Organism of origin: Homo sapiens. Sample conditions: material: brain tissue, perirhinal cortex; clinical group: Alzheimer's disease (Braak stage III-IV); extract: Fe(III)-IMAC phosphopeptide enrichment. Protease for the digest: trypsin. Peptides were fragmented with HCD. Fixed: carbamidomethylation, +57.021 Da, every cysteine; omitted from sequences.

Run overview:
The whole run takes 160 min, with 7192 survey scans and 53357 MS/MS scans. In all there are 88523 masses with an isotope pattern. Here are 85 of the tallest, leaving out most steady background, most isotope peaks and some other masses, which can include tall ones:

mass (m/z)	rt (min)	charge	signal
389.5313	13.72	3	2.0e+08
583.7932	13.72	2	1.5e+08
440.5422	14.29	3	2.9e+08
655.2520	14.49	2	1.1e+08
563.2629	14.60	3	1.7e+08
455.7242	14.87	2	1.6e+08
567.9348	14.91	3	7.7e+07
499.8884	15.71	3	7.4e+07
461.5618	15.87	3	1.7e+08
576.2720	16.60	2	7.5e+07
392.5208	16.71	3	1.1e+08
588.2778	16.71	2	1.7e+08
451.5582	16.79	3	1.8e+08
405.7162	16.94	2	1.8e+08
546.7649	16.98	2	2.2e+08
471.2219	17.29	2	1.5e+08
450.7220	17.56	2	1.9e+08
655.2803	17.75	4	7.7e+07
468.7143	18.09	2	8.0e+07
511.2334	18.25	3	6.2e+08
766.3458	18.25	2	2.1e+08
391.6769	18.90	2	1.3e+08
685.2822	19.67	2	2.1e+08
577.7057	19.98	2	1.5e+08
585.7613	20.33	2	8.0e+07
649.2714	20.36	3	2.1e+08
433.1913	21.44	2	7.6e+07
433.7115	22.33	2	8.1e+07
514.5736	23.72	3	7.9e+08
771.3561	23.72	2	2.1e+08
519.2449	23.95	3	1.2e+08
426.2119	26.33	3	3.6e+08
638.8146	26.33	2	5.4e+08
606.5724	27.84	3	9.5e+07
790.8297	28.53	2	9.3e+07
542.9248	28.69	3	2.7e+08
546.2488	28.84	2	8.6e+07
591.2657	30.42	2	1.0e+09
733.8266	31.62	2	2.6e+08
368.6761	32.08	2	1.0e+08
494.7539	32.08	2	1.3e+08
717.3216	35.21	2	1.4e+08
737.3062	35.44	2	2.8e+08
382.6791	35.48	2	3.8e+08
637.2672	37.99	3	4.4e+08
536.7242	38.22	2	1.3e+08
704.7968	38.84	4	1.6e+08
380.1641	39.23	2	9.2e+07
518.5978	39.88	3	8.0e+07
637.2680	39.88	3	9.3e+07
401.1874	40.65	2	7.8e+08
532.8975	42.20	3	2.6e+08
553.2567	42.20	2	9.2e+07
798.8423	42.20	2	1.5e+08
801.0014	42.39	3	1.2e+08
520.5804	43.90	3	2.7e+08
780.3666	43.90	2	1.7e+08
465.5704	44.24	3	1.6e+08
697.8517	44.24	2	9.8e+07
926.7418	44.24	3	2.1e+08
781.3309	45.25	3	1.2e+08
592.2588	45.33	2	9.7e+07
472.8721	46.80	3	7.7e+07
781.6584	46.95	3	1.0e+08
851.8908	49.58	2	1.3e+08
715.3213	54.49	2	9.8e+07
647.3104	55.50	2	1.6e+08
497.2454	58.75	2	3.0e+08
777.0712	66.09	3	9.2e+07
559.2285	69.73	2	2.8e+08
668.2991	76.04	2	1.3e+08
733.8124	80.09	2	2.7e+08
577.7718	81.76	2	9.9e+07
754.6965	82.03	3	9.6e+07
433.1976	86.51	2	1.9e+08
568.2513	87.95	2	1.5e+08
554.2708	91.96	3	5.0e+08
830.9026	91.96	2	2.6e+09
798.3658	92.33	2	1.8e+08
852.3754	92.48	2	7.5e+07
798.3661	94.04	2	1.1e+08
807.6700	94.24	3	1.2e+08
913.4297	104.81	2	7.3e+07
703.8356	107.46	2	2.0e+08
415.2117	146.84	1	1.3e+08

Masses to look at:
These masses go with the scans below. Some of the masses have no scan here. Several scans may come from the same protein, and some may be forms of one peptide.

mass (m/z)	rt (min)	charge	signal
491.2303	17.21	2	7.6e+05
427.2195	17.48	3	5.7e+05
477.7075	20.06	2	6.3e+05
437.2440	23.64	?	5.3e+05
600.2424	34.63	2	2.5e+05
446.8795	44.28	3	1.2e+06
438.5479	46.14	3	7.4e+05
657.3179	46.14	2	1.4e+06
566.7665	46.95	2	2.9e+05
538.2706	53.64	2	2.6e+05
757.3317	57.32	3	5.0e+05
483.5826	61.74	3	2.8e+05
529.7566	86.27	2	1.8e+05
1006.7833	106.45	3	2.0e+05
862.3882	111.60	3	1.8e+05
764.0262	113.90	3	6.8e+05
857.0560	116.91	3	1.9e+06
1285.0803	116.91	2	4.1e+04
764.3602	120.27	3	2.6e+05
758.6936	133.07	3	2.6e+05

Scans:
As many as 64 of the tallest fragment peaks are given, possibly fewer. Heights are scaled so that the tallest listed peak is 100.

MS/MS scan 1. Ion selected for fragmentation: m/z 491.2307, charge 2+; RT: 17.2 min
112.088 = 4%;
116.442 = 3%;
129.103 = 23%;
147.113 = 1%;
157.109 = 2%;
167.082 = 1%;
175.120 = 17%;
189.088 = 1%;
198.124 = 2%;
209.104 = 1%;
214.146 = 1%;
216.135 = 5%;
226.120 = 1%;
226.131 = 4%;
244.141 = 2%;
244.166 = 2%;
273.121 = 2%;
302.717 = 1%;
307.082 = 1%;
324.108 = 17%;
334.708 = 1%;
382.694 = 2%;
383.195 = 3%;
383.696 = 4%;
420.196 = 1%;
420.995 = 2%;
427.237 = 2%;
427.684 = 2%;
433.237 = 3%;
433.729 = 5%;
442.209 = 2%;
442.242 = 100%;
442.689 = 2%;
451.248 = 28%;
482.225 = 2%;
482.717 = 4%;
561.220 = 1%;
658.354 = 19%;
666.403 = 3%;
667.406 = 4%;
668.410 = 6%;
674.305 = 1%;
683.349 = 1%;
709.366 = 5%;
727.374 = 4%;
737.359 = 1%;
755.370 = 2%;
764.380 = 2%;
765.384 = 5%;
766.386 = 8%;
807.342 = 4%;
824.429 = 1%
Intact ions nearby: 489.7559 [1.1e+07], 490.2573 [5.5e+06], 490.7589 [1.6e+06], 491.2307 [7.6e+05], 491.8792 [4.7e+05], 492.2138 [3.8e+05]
Possible identities:
* RS[Phospho]PASIDR: 0.90
From: Signal-induced proliferation-associated 1-like protein 1 (SIPA1L1, O43166)
Matched peaks: immonium R-NH3 112.09, y1-H2O 157.11, y1 175.12, b2-H3PO4 226.13, y2-NH3 273.12, b2-NH3 307.08, b2 324.11, prec-H3PO4++ 442.24, prec-H2O++ 482.23, prec-NH3++ 482.72, b5-H2O 561.22, y6 658.35, b6-H2O 674.31, b7-H3PO4 709.37, y7-H3PO4 727.37, b7 807.34

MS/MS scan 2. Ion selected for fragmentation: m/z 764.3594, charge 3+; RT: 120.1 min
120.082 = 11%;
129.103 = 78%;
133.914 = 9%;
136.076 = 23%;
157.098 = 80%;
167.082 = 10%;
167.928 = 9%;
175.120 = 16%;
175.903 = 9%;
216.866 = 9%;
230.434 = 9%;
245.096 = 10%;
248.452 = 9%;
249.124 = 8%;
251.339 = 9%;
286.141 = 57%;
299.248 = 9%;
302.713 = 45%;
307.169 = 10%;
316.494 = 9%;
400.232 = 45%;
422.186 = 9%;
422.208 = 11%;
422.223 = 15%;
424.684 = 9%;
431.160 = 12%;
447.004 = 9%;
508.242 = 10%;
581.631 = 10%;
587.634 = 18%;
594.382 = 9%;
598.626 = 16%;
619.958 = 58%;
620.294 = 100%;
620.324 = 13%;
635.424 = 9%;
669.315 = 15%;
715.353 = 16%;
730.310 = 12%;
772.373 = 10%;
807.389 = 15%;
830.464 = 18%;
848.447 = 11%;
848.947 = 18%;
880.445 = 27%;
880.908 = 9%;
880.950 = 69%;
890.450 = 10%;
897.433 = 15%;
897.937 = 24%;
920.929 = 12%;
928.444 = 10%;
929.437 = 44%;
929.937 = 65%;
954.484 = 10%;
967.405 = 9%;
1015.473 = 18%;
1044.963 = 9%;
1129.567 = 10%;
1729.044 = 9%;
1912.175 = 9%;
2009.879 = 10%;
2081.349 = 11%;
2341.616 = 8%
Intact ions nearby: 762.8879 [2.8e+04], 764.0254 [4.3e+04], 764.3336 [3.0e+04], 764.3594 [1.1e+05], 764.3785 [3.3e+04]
Possible identities:
* GVEFPM[Oxidation]ADLDALSPIHT[Phospho]PQR at M+1: 0.95
From: TOM1-like protein 2 (TOM1L2, Q6ZVM7)
Matched peaks: immonium F 120.08, a2 129.10, b2 157.10, y1 175.12, b3 286.14, y3 400.23, PM[Oxidation]AD internal 431.16, y8++ 508.24, y5-H3PO4 620.32, y14++ 807.39, y7-H3PO4 830.46, y16-H3PO4++ 880.45, y15++ 880.91, y16-H3PO4++ M+1 880.95, y16-CH4SO++ 897.43, y16-CH4SO++ M+1 897.94, y16-NH3++ 920.93, y7 928.44, y16++ 929.44, y16++ M+1 929.94, y8 1015.47

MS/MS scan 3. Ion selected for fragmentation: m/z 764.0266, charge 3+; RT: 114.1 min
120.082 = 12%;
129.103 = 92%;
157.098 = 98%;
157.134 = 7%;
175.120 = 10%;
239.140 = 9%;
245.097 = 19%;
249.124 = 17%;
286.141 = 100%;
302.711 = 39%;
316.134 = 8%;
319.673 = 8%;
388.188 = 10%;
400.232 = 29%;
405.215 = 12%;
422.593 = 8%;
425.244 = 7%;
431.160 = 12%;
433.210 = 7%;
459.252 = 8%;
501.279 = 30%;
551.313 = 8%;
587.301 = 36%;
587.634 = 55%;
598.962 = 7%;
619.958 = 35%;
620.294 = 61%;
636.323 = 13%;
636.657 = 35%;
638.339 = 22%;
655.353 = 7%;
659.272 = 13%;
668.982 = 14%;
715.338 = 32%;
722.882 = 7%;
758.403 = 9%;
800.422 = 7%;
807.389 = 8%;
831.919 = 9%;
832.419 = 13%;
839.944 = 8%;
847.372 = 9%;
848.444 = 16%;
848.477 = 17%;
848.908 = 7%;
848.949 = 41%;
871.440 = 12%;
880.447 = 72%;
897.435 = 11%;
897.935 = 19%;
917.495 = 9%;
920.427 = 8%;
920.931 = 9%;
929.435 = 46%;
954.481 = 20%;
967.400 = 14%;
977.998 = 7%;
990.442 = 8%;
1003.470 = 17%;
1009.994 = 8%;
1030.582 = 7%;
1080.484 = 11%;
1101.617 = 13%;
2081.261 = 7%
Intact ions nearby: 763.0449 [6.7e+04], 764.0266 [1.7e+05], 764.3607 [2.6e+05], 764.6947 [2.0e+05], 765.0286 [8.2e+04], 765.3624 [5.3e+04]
Possible identities:
* GVEFPM[Oxidation]ADLDALS[Phospho]PIHTPQR: 0.99
From: TOM1-like protein 2 (TOM1L2, Q6ZVM7)
Matched peaks: immonium F 120.08, a2 129.10, b2 157.10, y1 175.12, PM[Oxidation] internal 245.10, b3 286.14, PM[Oxidation]A internal 316.13, y5++ 319.67, y3 400.23, a4 405.22, PM[Oxidation]AD internal 431.16, b4 433.21, y8-H3PO4++ 459.25, y4 501.28, y10-H3PO4++ 551.31, y5 638.34, PM[Oxidation]ADLD internal 659.27, y17+++ 668.98, y13-H3PO4++ 722.88, y14-H3PO4++ 758.40, y14++ 807.39, y15-H3PO4++ 831.92, y15-H3PO4++ M+1 832.42, y7 848.48, y16-H3PO4++ 880.45, y16-CH4SO++ 897.44, y16-CH4SO++ M+1 897.94, y8-H3PO4 917.50, y16-H2O++ 920.43, y16-NH3++ 920.93, y16++ 929.44, y9-H3PO4 1030.58, y10-H3PO4 1101.62

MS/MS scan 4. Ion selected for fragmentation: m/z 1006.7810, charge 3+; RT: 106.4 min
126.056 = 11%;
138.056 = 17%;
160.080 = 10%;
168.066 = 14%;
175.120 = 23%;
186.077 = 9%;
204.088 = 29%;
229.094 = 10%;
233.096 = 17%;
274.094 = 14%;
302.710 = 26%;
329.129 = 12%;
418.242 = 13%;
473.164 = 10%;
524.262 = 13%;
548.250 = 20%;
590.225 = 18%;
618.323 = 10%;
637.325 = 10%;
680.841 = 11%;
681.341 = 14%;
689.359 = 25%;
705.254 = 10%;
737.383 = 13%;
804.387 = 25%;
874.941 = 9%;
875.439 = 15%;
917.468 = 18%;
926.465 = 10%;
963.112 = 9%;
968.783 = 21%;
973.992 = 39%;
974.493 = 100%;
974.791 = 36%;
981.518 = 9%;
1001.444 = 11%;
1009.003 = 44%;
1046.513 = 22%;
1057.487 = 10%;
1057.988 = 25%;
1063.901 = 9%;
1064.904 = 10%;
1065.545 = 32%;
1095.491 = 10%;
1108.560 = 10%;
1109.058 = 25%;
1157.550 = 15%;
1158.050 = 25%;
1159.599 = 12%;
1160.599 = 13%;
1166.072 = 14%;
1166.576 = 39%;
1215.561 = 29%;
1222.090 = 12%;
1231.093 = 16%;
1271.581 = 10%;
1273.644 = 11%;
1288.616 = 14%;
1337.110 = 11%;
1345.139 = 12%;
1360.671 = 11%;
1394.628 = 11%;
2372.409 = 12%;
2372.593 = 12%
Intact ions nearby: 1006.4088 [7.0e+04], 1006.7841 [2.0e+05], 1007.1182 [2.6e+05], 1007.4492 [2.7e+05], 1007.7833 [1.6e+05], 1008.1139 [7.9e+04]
Possible identities:
* MTNNEDSLS[Phospho]PTSSTLSNLELDAAEKDR: 0.98
From: Myocardin-related transcription factor B (MRTFB, Q9ULH7)
Matched peaks: y1 175.12, b2 233.10, b3-H2O 329.13, y3 418.24, NNED internal 473.16, b5 590.23, y5 618.32, y11++ 637.33, y12++ 680.84, y12++ M+1 681.34, y6 689.36, b6 705.25, y13++ 737.38, y7 804.39, y16++ 874.94, y16++ M+1 875.44, y8 917.47, y18++ 973.99, y9 1046.51, y19++ 1057.49, y21-H3PO4++ 1108.56, y21-H3PO4++ M+1 1109.06, y21++ 1157.55, y21++ M+1 1158.05, y10 1159.60, y10 M+1 1160.60, y22-H3PO4++ 1166.07, y11 1273.64, y12 1360.67

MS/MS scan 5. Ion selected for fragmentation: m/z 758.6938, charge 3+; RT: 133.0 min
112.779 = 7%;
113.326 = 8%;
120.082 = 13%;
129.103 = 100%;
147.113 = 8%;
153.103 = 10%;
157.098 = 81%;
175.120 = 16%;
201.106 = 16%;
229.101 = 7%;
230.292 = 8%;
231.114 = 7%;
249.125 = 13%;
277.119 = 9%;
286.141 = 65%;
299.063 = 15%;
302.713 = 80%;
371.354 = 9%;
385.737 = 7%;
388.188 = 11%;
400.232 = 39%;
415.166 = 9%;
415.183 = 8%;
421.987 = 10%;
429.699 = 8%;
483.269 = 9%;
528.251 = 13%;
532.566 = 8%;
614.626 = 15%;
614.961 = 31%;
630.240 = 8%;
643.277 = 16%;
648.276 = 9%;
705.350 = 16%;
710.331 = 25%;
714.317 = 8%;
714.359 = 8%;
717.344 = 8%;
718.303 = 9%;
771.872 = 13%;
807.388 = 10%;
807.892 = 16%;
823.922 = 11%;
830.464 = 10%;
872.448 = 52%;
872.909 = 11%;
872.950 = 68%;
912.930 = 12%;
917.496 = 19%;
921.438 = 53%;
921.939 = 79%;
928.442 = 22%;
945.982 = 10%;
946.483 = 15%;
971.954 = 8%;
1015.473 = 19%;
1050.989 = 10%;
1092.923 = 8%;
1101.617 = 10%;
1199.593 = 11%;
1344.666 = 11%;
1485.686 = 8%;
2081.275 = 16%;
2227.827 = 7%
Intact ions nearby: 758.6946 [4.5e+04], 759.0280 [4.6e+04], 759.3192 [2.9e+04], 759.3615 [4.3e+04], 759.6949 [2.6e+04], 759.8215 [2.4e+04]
Against scan 3, this peptide measures about 16.00 Da lighter. The peaks in common include that scan's b2, b3, y1, y3 and y14++. Shifted by that mass, divided by the ion's charge: that scan's y16++ to 921.44.
Possible identities:
* GVEFPMADLDALSPIHT[Phospho]PQR: 0.99
From: TOM1-like protein 2 (TOM1L2, Q6ZVM7)
Matched peaks: immonium F 120.08, a2 129.10, b2 157.10, y1 175.12, PM-CO internal 201.11, PM internal 229.10, EF-CO internal 249.13, EF internal 277.12, b3 286.14, y3 400.23, PMAD internal 415.17, ADLD internal 415.18, y4-H3PO4 483.27, PMADL internal 528.25, PMADLD internal 643.28, y12-H2O++ 705.35, y12++ 714.36, y5 718.30, y13++ 771.87, y14++ 807.39, y14++ M+1 807.89, y15-H3PO4++ 823.92, y7-H3PO4 830.46, y16-H3PO4++ 872.45, y15++ 872.91, y16-H3PO4++ M+1 872.95, y16-NH3++ 912.93, y8-H3PO4 917.50, y16++ 921.44, y16++ M+1 921.94, y7 928.44, y17-H3PO4++ 945.98, y17-H3PO4++ M+1 946.48, y8 1015.47, y18-NH3++ 1050.99, y10-H3PO4 1101.62, y10 1199.59

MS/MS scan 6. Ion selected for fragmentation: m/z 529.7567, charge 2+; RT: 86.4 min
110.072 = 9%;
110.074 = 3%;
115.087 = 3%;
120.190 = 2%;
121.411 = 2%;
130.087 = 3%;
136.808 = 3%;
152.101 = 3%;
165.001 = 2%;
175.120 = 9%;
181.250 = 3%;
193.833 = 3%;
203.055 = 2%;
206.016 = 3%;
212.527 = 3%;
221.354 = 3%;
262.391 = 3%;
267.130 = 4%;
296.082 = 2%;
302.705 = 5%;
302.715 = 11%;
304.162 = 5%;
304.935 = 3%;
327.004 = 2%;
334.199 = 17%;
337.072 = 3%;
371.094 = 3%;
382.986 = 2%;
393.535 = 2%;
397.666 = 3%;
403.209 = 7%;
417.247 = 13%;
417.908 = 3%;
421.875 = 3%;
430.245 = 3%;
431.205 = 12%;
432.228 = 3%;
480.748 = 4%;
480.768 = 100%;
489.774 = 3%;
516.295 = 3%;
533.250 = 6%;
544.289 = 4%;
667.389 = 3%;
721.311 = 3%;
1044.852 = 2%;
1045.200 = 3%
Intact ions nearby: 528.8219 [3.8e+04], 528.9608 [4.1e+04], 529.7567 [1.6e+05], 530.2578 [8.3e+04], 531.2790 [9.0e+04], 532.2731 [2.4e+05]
Possible identities:
* [Gln->pyro-Glu]-QS[Phospho]IHILER: 0.98
From: Oxysterol-binding protein-related protein 6 (OSBPL6, Q9BZF3)
Matched peaks: immonium H 110.07, y1 175.12, y2 304.16, y5++ 334.20, y3 417.25, b4-H3PO4 431.21, prec-H3PO4++ 480.77, b5-H3PO4 544.29, y5 667.39

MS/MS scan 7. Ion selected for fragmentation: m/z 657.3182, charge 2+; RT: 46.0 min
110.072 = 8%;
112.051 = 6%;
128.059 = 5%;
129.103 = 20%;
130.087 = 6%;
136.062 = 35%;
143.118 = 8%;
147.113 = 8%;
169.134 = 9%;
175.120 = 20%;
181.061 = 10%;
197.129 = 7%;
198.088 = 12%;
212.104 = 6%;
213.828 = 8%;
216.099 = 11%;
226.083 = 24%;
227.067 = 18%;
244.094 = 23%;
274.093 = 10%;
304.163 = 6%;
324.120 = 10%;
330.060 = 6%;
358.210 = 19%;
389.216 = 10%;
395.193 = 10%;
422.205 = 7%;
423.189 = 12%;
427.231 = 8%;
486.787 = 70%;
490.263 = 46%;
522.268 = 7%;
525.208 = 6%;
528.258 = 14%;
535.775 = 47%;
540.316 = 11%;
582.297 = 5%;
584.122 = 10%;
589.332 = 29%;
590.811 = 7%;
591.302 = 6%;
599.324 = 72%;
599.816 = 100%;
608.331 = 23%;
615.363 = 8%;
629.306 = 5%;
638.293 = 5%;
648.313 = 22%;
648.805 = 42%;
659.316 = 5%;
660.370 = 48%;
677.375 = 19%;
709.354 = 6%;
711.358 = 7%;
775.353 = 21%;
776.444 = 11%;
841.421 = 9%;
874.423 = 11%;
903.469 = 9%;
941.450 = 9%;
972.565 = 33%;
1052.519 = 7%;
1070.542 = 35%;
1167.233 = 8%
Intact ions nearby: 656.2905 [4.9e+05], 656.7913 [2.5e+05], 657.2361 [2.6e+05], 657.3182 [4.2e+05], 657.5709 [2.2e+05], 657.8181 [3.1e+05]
Possible identities:
* QDPVVHLS[Phospho]PNK: 0.99
From: Signal-induced proliferation-associated 1-like protein 1 (SIPA1L1, O43166)
Matched peaks: immonium H 110.07, y1-H2O 129.10, y1-NH3 130.09, y1 147.11, PV-CO internal 169.13, PV internal 197.13, PN internal 212.10, a2 216.10, b2-H2O 226.08, b2-NH3 227.07, b2 244.09, b3-NH3 324.12, y3 358.21, b4-H2O 422.21, b4-NH3 423.19, y4-H3PO4 427.23, y9-H3PO4++ 486.79, y4 525.21, y9++ 535.78, y5-H3PO4 540.32, prec-H3PO4++ 608.33, y5 638.29, prec-H2O++ 648.31, prec-NH3++ 648.81, b6-NH3 659.32, y6-H3PO4 677.38, y6 775.35, y7-H3PO4 776.44, y7 874.42, y9-H3PO4 972.57, y9 1070.54

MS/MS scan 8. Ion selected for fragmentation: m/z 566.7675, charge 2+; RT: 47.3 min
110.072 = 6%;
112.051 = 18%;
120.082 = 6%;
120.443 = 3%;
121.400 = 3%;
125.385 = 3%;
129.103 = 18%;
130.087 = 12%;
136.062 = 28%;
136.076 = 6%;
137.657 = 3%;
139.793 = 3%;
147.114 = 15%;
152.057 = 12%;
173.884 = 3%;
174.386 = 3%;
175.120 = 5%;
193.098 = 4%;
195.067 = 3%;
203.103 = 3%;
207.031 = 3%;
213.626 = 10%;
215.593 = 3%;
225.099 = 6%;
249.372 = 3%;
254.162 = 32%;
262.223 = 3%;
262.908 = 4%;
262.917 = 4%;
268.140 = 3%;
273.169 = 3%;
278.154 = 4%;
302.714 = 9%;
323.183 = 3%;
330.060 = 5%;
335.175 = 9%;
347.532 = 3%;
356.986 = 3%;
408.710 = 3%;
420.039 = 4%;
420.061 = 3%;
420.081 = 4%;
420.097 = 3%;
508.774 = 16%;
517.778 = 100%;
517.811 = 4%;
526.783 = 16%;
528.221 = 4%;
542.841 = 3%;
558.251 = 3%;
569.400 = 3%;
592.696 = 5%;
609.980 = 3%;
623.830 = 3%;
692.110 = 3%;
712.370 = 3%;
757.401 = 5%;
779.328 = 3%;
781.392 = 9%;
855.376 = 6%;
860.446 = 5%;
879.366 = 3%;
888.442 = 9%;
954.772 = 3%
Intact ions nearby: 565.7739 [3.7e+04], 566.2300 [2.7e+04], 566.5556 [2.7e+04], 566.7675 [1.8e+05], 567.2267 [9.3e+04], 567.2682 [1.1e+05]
Possible identities:
* RPS[Phospho]YTLGMK: 0.95
From: Signal-induced proliferation-associated 1-like protein 1 (SIPA1L1, O43166)
Matched peaks: y1-H2O 129.10, y1-NH3 130.09, immonium Y 136.08, y1 147.11, b2 254.16, y2 278.15, b3-H3PO4 323.18, y3 335.18, prec-H3PO4++ 517.78, prec-NH3++ 558.25, y6 712.37, b7-H3PO4 757.40, y7-H3PO4 781.39, b7 855.38, y7 879.37, b8-H3PO4 888.44

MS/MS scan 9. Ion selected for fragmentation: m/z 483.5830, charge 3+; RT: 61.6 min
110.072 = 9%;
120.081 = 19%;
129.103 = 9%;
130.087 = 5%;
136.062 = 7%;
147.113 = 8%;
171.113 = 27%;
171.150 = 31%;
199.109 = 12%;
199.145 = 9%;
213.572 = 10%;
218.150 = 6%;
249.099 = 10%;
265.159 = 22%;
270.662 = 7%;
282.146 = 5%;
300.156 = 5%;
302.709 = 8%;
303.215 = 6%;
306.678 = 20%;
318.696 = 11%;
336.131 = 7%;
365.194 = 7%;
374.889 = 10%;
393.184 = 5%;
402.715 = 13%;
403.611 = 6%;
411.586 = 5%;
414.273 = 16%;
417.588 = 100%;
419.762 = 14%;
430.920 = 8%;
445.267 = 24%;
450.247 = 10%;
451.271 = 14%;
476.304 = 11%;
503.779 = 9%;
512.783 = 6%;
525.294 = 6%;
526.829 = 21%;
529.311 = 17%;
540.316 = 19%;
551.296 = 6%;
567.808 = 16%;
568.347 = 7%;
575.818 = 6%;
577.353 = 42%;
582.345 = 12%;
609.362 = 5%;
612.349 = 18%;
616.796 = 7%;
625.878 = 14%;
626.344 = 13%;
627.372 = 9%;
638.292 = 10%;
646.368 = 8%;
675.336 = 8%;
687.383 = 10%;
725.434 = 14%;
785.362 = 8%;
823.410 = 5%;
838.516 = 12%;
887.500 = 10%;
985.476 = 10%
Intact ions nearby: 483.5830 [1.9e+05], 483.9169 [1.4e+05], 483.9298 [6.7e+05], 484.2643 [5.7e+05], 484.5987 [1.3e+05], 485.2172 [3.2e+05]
Possible identities:
* VVQHSLFGS[Phospho]PVAK: 0.99
From: Myocardin-related transcription factor B (MRTFB, Q9ULH7)
Matched peaks: immonium H 110.07, immonium F 120.08, y1-H2O 129.10, y1-NH3 130.09, y1 147.11, a2 171.15, b2 199.15, y2 218.15, y6-H3PO4++ 270.66, VQH internal 365.19, y7++ 393.18, y4 414.27, y10-H3PO4++ 512.78, y6-H3PO4 540.32, b5 551.30, y11-H2O++ 616.80, y12-H3PO4++ 626.34, y6 638.29, b6-H2O 646.37, y12++ 675.34, y7-H3PO4 687.38, y7 785.36, y9-H3PO4 887.50, y9 985.48

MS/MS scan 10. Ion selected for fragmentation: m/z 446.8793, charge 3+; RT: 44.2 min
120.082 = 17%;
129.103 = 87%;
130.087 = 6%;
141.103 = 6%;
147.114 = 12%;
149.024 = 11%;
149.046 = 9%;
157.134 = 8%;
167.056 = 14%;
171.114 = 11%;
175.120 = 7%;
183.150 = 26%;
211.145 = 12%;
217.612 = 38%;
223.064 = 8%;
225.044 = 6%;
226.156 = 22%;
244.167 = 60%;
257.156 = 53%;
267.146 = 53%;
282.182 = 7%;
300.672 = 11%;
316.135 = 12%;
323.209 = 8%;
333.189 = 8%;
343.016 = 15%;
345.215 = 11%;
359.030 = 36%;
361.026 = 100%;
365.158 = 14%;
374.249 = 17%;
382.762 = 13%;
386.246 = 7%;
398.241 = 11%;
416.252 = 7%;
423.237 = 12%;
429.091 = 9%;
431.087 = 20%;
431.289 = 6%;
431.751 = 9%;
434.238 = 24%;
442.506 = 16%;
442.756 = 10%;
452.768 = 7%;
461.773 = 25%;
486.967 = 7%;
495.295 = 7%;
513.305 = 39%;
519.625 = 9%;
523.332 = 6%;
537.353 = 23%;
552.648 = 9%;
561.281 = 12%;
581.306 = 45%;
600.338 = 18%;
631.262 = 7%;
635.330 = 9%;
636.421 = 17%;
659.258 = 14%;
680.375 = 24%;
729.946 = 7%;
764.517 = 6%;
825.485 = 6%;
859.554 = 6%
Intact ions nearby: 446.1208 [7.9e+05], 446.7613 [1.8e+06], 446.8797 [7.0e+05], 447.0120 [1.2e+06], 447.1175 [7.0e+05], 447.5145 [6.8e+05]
Possible identities:
* HSAS[Phospho]PVVFTSAR: 0.50
* HS[Phospho]ASPVVFTSAR: 0.40
The fragments leave the site open.
From: Signal-induced proliferation-associated 1-like protein 1 (SIPA1L1, O43166)
Matched peaks for the first candidate: immonium F 120.08, y1 175.12, b4-H2O++ 223.06, y3 333.19, b4-H3PO4 365.16, y4 434.24, b6-H3PO4 561.28, y5 581.31, a6 631.26, b6 659.26, y6 680.38

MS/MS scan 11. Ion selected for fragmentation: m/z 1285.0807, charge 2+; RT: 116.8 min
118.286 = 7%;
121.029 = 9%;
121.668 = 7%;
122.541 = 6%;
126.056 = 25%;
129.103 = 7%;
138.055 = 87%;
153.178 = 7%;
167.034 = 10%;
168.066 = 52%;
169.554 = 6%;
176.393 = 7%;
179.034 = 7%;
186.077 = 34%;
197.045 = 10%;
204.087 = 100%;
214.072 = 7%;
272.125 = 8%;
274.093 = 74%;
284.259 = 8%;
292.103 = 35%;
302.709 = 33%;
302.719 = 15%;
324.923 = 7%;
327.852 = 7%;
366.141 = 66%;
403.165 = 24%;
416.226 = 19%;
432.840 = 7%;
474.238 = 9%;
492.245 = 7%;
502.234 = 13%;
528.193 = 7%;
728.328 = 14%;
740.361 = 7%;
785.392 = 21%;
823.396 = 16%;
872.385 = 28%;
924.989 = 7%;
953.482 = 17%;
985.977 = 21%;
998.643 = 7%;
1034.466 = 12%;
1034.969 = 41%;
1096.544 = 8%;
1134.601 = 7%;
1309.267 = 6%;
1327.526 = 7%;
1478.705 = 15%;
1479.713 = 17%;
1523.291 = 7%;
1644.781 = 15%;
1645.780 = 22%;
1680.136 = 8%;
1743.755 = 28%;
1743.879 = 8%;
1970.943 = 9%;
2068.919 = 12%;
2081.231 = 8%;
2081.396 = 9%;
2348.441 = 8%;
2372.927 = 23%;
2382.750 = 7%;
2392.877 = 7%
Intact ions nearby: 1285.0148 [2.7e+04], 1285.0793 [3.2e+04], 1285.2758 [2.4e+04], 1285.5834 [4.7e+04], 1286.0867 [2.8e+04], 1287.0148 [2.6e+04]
Possible identities:
* AAEMVPDLPS[Phospho]PPMEAPAPASNPSGR: 0.90
From: TOM1-like protein 2 (TOM1L2, Q6ZVM7)
Matched peaks: b3 272.13, b4 403.17, y4 416.23, a5 474.24, b5 502.23, y8 785.39, y10 953.48, y20++ 1034.47, y15 1478.71, y15 M+1 1479.71, y17-H3PO4 1644.78, y17-H3PO4 M+1 1645.78

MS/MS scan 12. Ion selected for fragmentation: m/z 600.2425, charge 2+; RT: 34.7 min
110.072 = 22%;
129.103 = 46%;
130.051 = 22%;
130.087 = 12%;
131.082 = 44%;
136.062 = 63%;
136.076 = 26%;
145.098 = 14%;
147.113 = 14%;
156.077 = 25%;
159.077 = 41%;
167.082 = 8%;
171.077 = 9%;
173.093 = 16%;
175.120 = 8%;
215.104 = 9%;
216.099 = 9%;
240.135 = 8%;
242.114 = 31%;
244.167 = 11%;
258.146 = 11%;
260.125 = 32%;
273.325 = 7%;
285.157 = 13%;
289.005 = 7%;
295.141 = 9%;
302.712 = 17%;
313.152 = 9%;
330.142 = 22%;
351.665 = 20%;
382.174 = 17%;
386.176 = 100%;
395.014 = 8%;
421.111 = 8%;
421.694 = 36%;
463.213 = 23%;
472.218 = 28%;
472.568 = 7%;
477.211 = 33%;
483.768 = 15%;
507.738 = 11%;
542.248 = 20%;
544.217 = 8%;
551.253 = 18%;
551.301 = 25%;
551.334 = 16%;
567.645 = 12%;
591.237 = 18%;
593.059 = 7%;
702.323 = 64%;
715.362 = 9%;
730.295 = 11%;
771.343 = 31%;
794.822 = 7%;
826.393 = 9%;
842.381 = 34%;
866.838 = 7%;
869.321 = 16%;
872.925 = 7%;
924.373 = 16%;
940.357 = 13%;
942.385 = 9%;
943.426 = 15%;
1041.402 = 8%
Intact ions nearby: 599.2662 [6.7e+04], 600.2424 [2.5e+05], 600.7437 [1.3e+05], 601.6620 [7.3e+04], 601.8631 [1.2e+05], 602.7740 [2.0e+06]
Possible identities:
* SATAS[Phospho]PQFSSH: 0.99
From: Sorbin and SH3 domain-containing protein 1 (SORBS1, Q9BX66)
Matched peaks: immonium H 110.07, a2 131.08, AT-CO internal 145.10, y1 156.08, b2 159.08, AT internal 173.09, b3-H2O 242.11, b3 260.13, b4-H2O 313.15, y3 330.14, y6++ 351.67, y7-H3PO4++ 386.18, y8-H3PO4++ 421.69, y9-H3PO4++ 472.22, y4 477.21, y10-H3PO4++ 507.74, prec-H3PO4++ 551.25, prec-H2O++ 591.24, y6 702.32, y7-H3PO4 771.34, y8-H3PO4 842.38, y7 869.32, y8 940.36, y9-H3PO4 943.43, y9 1041.40

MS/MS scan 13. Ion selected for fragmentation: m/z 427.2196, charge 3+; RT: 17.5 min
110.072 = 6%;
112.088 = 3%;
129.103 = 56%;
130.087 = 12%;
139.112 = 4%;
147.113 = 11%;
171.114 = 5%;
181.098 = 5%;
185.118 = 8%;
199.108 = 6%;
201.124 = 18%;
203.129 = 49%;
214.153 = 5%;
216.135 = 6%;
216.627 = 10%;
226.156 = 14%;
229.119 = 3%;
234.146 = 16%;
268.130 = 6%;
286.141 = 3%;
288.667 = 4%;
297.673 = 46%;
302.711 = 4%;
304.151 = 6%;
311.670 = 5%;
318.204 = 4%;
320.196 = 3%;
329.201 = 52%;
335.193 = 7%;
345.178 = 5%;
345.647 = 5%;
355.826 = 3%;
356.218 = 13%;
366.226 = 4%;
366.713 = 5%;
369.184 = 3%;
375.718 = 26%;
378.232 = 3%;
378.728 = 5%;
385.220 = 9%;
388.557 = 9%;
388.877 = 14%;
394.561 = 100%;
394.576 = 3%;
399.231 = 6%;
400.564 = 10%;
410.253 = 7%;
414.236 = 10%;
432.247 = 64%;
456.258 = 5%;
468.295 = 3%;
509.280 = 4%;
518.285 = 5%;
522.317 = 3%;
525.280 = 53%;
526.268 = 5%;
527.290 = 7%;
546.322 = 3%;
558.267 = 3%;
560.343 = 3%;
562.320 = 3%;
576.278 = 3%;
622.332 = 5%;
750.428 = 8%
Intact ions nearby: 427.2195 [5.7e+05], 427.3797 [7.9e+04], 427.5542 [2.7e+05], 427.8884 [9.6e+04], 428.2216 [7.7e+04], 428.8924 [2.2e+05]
Possible identities:
* DLRAS[Phospho]PKPTSK: 0.99
From: Signal-induced proliferation-associated 1-like protein 1 (SIPA1L1, O43166)
Matched peaks: immonium R-NH3 112.09, y1-H2O 129.10, y1-NH3 130.09, y1 147.11, PT-CO internal 171.11, PT-H2O internal 181.10, PT internal 199.11, a2 201.12, y2-H2O 216.14, y4++ 216.63, PK internal 226.16, b2 229.12, y2 234.15, PTS-H2O internal 268.13, PTS internal 286.14, b6-H3PO4++ 311.67, y6-H2O++ 320.20, y6++ 329.20, y3 335.19, b7-H3PO4++ 375.72, b3 385.22, y10+++ 388.88, prec-H3PO4+++ 394.56, y8-H3PO4++ 399.23, y4-H2O 414.24, y4 432.25, b4 456.26, b10-H3PO4++ 518.29, b5-H3PO4 525.28, y9++ 526.27, b10-H2O++ 558.27, y5 560.34, b6-H3PO4 622.33, b7-H3PO4 750.43

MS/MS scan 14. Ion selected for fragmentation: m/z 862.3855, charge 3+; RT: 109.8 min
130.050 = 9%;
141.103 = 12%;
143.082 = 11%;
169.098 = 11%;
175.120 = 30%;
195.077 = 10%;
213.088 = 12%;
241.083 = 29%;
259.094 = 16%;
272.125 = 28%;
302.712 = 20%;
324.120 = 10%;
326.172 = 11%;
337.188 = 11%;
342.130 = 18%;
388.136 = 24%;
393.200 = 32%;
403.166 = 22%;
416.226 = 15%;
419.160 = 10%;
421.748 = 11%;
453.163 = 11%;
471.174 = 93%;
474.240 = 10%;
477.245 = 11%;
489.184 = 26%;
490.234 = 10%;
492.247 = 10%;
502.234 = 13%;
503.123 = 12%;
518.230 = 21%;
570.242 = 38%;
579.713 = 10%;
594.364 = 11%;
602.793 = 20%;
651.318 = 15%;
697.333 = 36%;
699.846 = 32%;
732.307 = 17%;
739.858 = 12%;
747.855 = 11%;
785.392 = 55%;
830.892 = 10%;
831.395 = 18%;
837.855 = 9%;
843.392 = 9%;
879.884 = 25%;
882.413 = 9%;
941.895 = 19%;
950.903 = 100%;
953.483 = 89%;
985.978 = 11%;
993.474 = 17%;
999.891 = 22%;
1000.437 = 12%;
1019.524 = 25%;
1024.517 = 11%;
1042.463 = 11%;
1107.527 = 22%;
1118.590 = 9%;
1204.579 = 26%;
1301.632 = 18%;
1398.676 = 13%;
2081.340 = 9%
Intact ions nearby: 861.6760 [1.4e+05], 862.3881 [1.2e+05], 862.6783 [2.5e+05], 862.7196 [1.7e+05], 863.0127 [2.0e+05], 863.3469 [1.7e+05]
Relative to scan 11, this peptide measures about 15.99 Da heavier. Recurring here: that scan's b3, b4, b5, y4, y8 and y10. Shifted by that mass, divided by the ion's charge: that scan's y20++ to 1042.46.
Possible identities:
* AAEMVPDLPS[Phospho]PPM[Oxidation]EAPAPASNPSGR: 0.90
From: TOM1-like protein 2 (TOM1L2, Q6ZVM7)
Matched peaks: b2 143.08, y1 175.12, b3 272.13, PDL internal 326.17, APAP internal 337.19, y8++ 393.20, b4 403.17, y4 416.23, a5 474.24, y10++ 477.25, b5 502.23, y15++ 747.86, y8 785.39, y17-H3PO4++ 830.89, y17-H3PO4++ M+1 831.40, y17++ 879.88, y10 953.48, b10-H3PO4 993.47, y11 1024.52, y20++ 1042.46

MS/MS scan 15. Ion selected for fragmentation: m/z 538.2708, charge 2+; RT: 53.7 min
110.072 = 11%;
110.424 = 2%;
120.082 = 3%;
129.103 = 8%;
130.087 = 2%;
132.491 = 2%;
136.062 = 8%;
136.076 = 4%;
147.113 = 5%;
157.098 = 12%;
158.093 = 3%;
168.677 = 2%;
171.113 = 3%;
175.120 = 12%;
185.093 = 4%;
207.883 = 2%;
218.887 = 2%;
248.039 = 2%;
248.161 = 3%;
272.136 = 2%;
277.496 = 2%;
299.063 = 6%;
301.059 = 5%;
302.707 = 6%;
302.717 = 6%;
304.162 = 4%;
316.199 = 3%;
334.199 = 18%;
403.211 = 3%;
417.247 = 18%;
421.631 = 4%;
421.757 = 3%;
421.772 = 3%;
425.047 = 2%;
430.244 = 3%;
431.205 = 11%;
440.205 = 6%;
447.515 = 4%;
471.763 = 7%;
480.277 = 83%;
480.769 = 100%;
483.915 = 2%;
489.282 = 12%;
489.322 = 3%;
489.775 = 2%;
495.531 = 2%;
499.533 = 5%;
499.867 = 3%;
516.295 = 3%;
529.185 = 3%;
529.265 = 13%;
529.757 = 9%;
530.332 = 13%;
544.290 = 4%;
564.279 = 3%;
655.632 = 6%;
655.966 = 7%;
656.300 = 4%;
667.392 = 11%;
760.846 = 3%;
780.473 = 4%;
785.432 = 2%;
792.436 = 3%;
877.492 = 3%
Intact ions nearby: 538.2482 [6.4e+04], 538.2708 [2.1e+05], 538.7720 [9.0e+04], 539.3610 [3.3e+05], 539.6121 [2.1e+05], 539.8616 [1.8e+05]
Relative to scan 6, this peptide measures about 17.03 Da heavier. Recurring here: scan 6's y1, y2, y3, y5 and y5++.
Possible identities:
* QS[Phospho]IHILER: 0.99
From: Oxysterol-binding protein-related protein 6 (OSBPL6, Q9BZF3)
Matched peaks: immonium H 110.07, y1-NH3 158.09, y1 175.12, y2 304.16, y5++ 334.20, y3 417.25, prec-H3PO4++ 489.28, b4-NH3 529.19, prec-H2O++ 529.27, prec-NH3++ 529.76, y4 530.33, y5 667.39, y6 780.47

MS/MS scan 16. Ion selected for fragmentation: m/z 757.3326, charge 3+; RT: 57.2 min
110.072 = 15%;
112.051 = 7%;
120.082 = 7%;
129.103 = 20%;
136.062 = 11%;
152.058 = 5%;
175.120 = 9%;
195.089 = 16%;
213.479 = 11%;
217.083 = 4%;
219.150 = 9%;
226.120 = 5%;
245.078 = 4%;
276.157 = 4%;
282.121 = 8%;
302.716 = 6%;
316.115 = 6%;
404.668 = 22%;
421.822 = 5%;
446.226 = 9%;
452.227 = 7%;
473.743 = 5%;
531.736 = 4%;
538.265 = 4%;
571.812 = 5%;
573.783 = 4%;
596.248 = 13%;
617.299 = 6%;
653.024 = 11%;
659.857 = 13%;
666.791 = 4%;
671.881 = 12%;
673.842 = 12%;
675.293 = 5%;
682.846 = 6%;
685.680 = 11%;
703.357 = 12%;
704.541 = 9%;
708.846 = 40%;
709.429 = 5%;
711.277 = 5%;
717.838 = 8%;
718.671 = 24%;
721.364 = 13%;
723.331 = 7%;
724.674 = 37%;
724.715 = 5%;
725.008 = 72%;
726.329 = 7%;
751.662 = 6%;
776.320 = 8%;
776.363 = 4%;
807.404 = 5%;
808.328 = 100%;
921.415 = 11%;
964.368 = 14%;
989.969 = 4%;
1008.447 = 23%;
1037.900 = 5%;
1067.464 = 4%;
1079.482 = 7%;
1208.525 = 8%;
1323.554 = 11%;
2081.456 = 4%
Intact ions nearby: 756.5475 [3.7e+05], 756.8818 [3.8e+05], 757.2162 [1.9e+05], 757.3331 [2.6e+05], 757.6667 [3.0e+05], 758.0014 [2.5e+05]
Possible identities:
* HGSLGS[Phospho]SIKDEASLPDCSSSR: 0.60
* HGSLGSS[Phospho]IKDEASLPDCSSSR: 0.35
The fragments leave the site open.
From: Myocardin-related transcription factor B (MRTFB, Q9ULH7)
Matched peaks for the first candidate: immonium H 110.07, y1 175.12, b2 195.09, DE-CO internal 217.08, DE internal 245.08, b3 282.12, DEA internal 316.12, y7++ 404.67, b5 452.23, b10++ 531.74, y5 596.25, b13++ 675.29, b14-H3PO4++ 682.85, y6 711.28, b8-H3PO4 721.36, prec-H3PO4+++ 724.67, prec-H3PO4+++ M+1 725.01, y13++ 726.33, prec-NH3+++ 751.66, y7 808.33, y8 921.42, y9 1008.45, y10 1079.48, y11 1208.53, y12 1323.55

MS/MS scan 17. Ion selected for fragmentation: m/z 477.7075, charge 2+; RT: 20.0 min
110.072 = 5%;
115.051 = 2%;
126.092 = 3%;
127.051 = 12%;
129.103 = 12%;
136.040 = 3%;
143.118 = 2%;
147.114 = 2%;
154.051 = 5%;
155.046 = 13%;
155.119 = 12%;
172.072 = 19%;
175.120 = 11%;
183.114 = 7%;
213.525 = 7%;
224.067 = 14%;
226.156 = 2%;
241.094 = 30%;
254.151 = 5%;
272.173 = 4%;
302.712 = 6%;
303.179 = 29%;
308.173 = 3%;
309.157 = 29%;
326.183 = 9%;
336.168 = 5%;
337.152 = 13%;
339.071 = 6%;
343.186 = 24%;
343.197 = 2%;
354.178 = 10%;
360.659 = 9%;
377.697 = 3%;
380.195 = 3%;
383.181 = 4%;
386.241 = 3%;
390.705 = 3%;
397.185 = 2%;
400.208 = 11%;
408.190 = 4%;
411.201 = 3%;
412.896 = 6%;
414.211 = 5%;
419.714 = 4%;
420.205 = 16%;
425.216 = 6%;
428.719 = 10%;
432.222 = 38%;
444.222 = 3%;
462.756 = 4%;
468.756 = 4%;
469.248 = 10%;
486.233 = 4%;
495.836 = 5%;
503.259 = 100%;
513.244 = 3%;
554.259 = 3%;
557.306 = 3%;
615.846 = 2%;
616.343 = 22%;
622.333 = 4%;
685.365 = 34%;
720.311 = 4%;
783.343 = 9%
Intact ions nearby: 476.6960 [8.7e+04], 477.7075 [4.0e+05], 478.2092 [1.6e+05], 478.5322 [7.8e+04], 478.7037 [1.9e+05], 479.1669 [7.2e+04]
Possible identities:
* GNS[Phospho]LAEQR: 0.99
From: TOM1-like protein 2 (TOM1L2, Q6ZVM7)
Matched peaks: b2-NH3 155.05, b2 172.07, y1 175.12, b3-H3PO4 241.09, y2 303.18, b3 339.07, y6-H3PO4++ 343.19, b4-H3PO4 354.18, y7-H3PO4++ 400.21, y3-H2O 414.21, b5-H3PO4 425.22, prec-H3PO4++ 428.72, y3 432.22, y4-NH3 486.23, y4 503.26, b6-H3PO4 554.26, y5 616.34, y6-H3PO4 685.37, y6 783.34

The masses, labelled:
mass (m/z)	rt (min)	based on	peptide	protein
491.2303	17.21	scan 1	RS[Phospho]PASIDR	SIPA1L1
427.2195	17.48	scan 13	DLRAS[Phospho]PKPTSK	SIPA1L1
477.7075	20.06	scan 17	GNS[Phospho]LAEQR	TOM1L2
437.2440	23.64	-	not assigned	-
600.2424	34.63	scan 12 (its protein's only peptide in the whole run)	SATAS[Phospho]PQFSSH	SORBS1 (rests on one peptide)
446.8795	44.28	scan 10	HSAS[Phospho]PVVFTSAR (site uncertain)	SIPA1L1
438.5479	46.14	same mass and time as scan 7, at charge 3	QDPVVHLS[Phospho]PNK	SIPA1L1
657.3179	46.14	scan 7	QDPVVHLS[Phospho]PNK	SIPA1L1
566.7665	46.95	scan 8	RPS[Phospho]YTLGMK	SIPA1L1
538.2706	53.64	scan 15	QS[Phospho]IHILER	OSBPL6
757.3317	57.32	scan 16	HGSLGS[Phospho]SIKDEASLPDCSSSR (site uncertain)	MRTFB
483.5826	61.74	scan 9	VVQHSLFGS[Phospho]PVAK	MRTFB
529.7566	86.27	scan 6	[Gln->pyro-Glu]-QS[Phospho]IHILER	OSBPL6
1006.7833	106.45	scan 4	MTNNEDSLS[Phospho]PTSSTLSNLELDAAEKDR	MRTFB
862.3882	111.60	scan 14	AAEMVPDLPS[Phospho]PPM[Oxidation]EAPAPASNPSGR	TOM1L2
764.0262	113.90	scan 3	GVEFPM[Oxidation]ADLDALS[Phospho]PIHTPQR	TOM1L2
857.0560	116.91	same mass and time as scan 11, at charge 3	AAEMVPDLPS[Phospho]PPMEAPAPASNPSGR	TOM1L2
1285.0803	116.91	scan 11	AAEMVPDLPS[Phospho]PPMEAPAPASNPSGR	TOM1L2
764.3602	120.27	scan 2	GVEFPM[Oxidation]ADLDALSPIHT[Phospho]PQR at M+1	TOM1L2
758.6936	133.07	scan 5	GVEFPMADLDALSPIHT[Phospho]PQR	TOM1L2

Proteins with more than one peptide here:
- Scans 1, 7, 8, 10 and 13: 5 peptides of Signal-induced proliferation-associated 1-like protein 1 (SIPA1L1, O43166). These scans cover residues 1180-1187, 1263-1273, 1430-1441, 1524-1534 and 1630-1638 of its 1804 residues.
- Scans 2, 3, 5, 11, 14 and 17: 3 peptides of TOM1-like protein 2 (TOM1L2, Q6ZVM7). These scans cover residues 148-167, 392-399 and 470-494 of its 507 residues.
- Scans 4, 9 and 16: 3 peptides of Myocardin-related transcription factor B (MRTFB, Q9ULH7). These scans cover residues 535-561, 620-640 and 855-867 of its 1088 residues.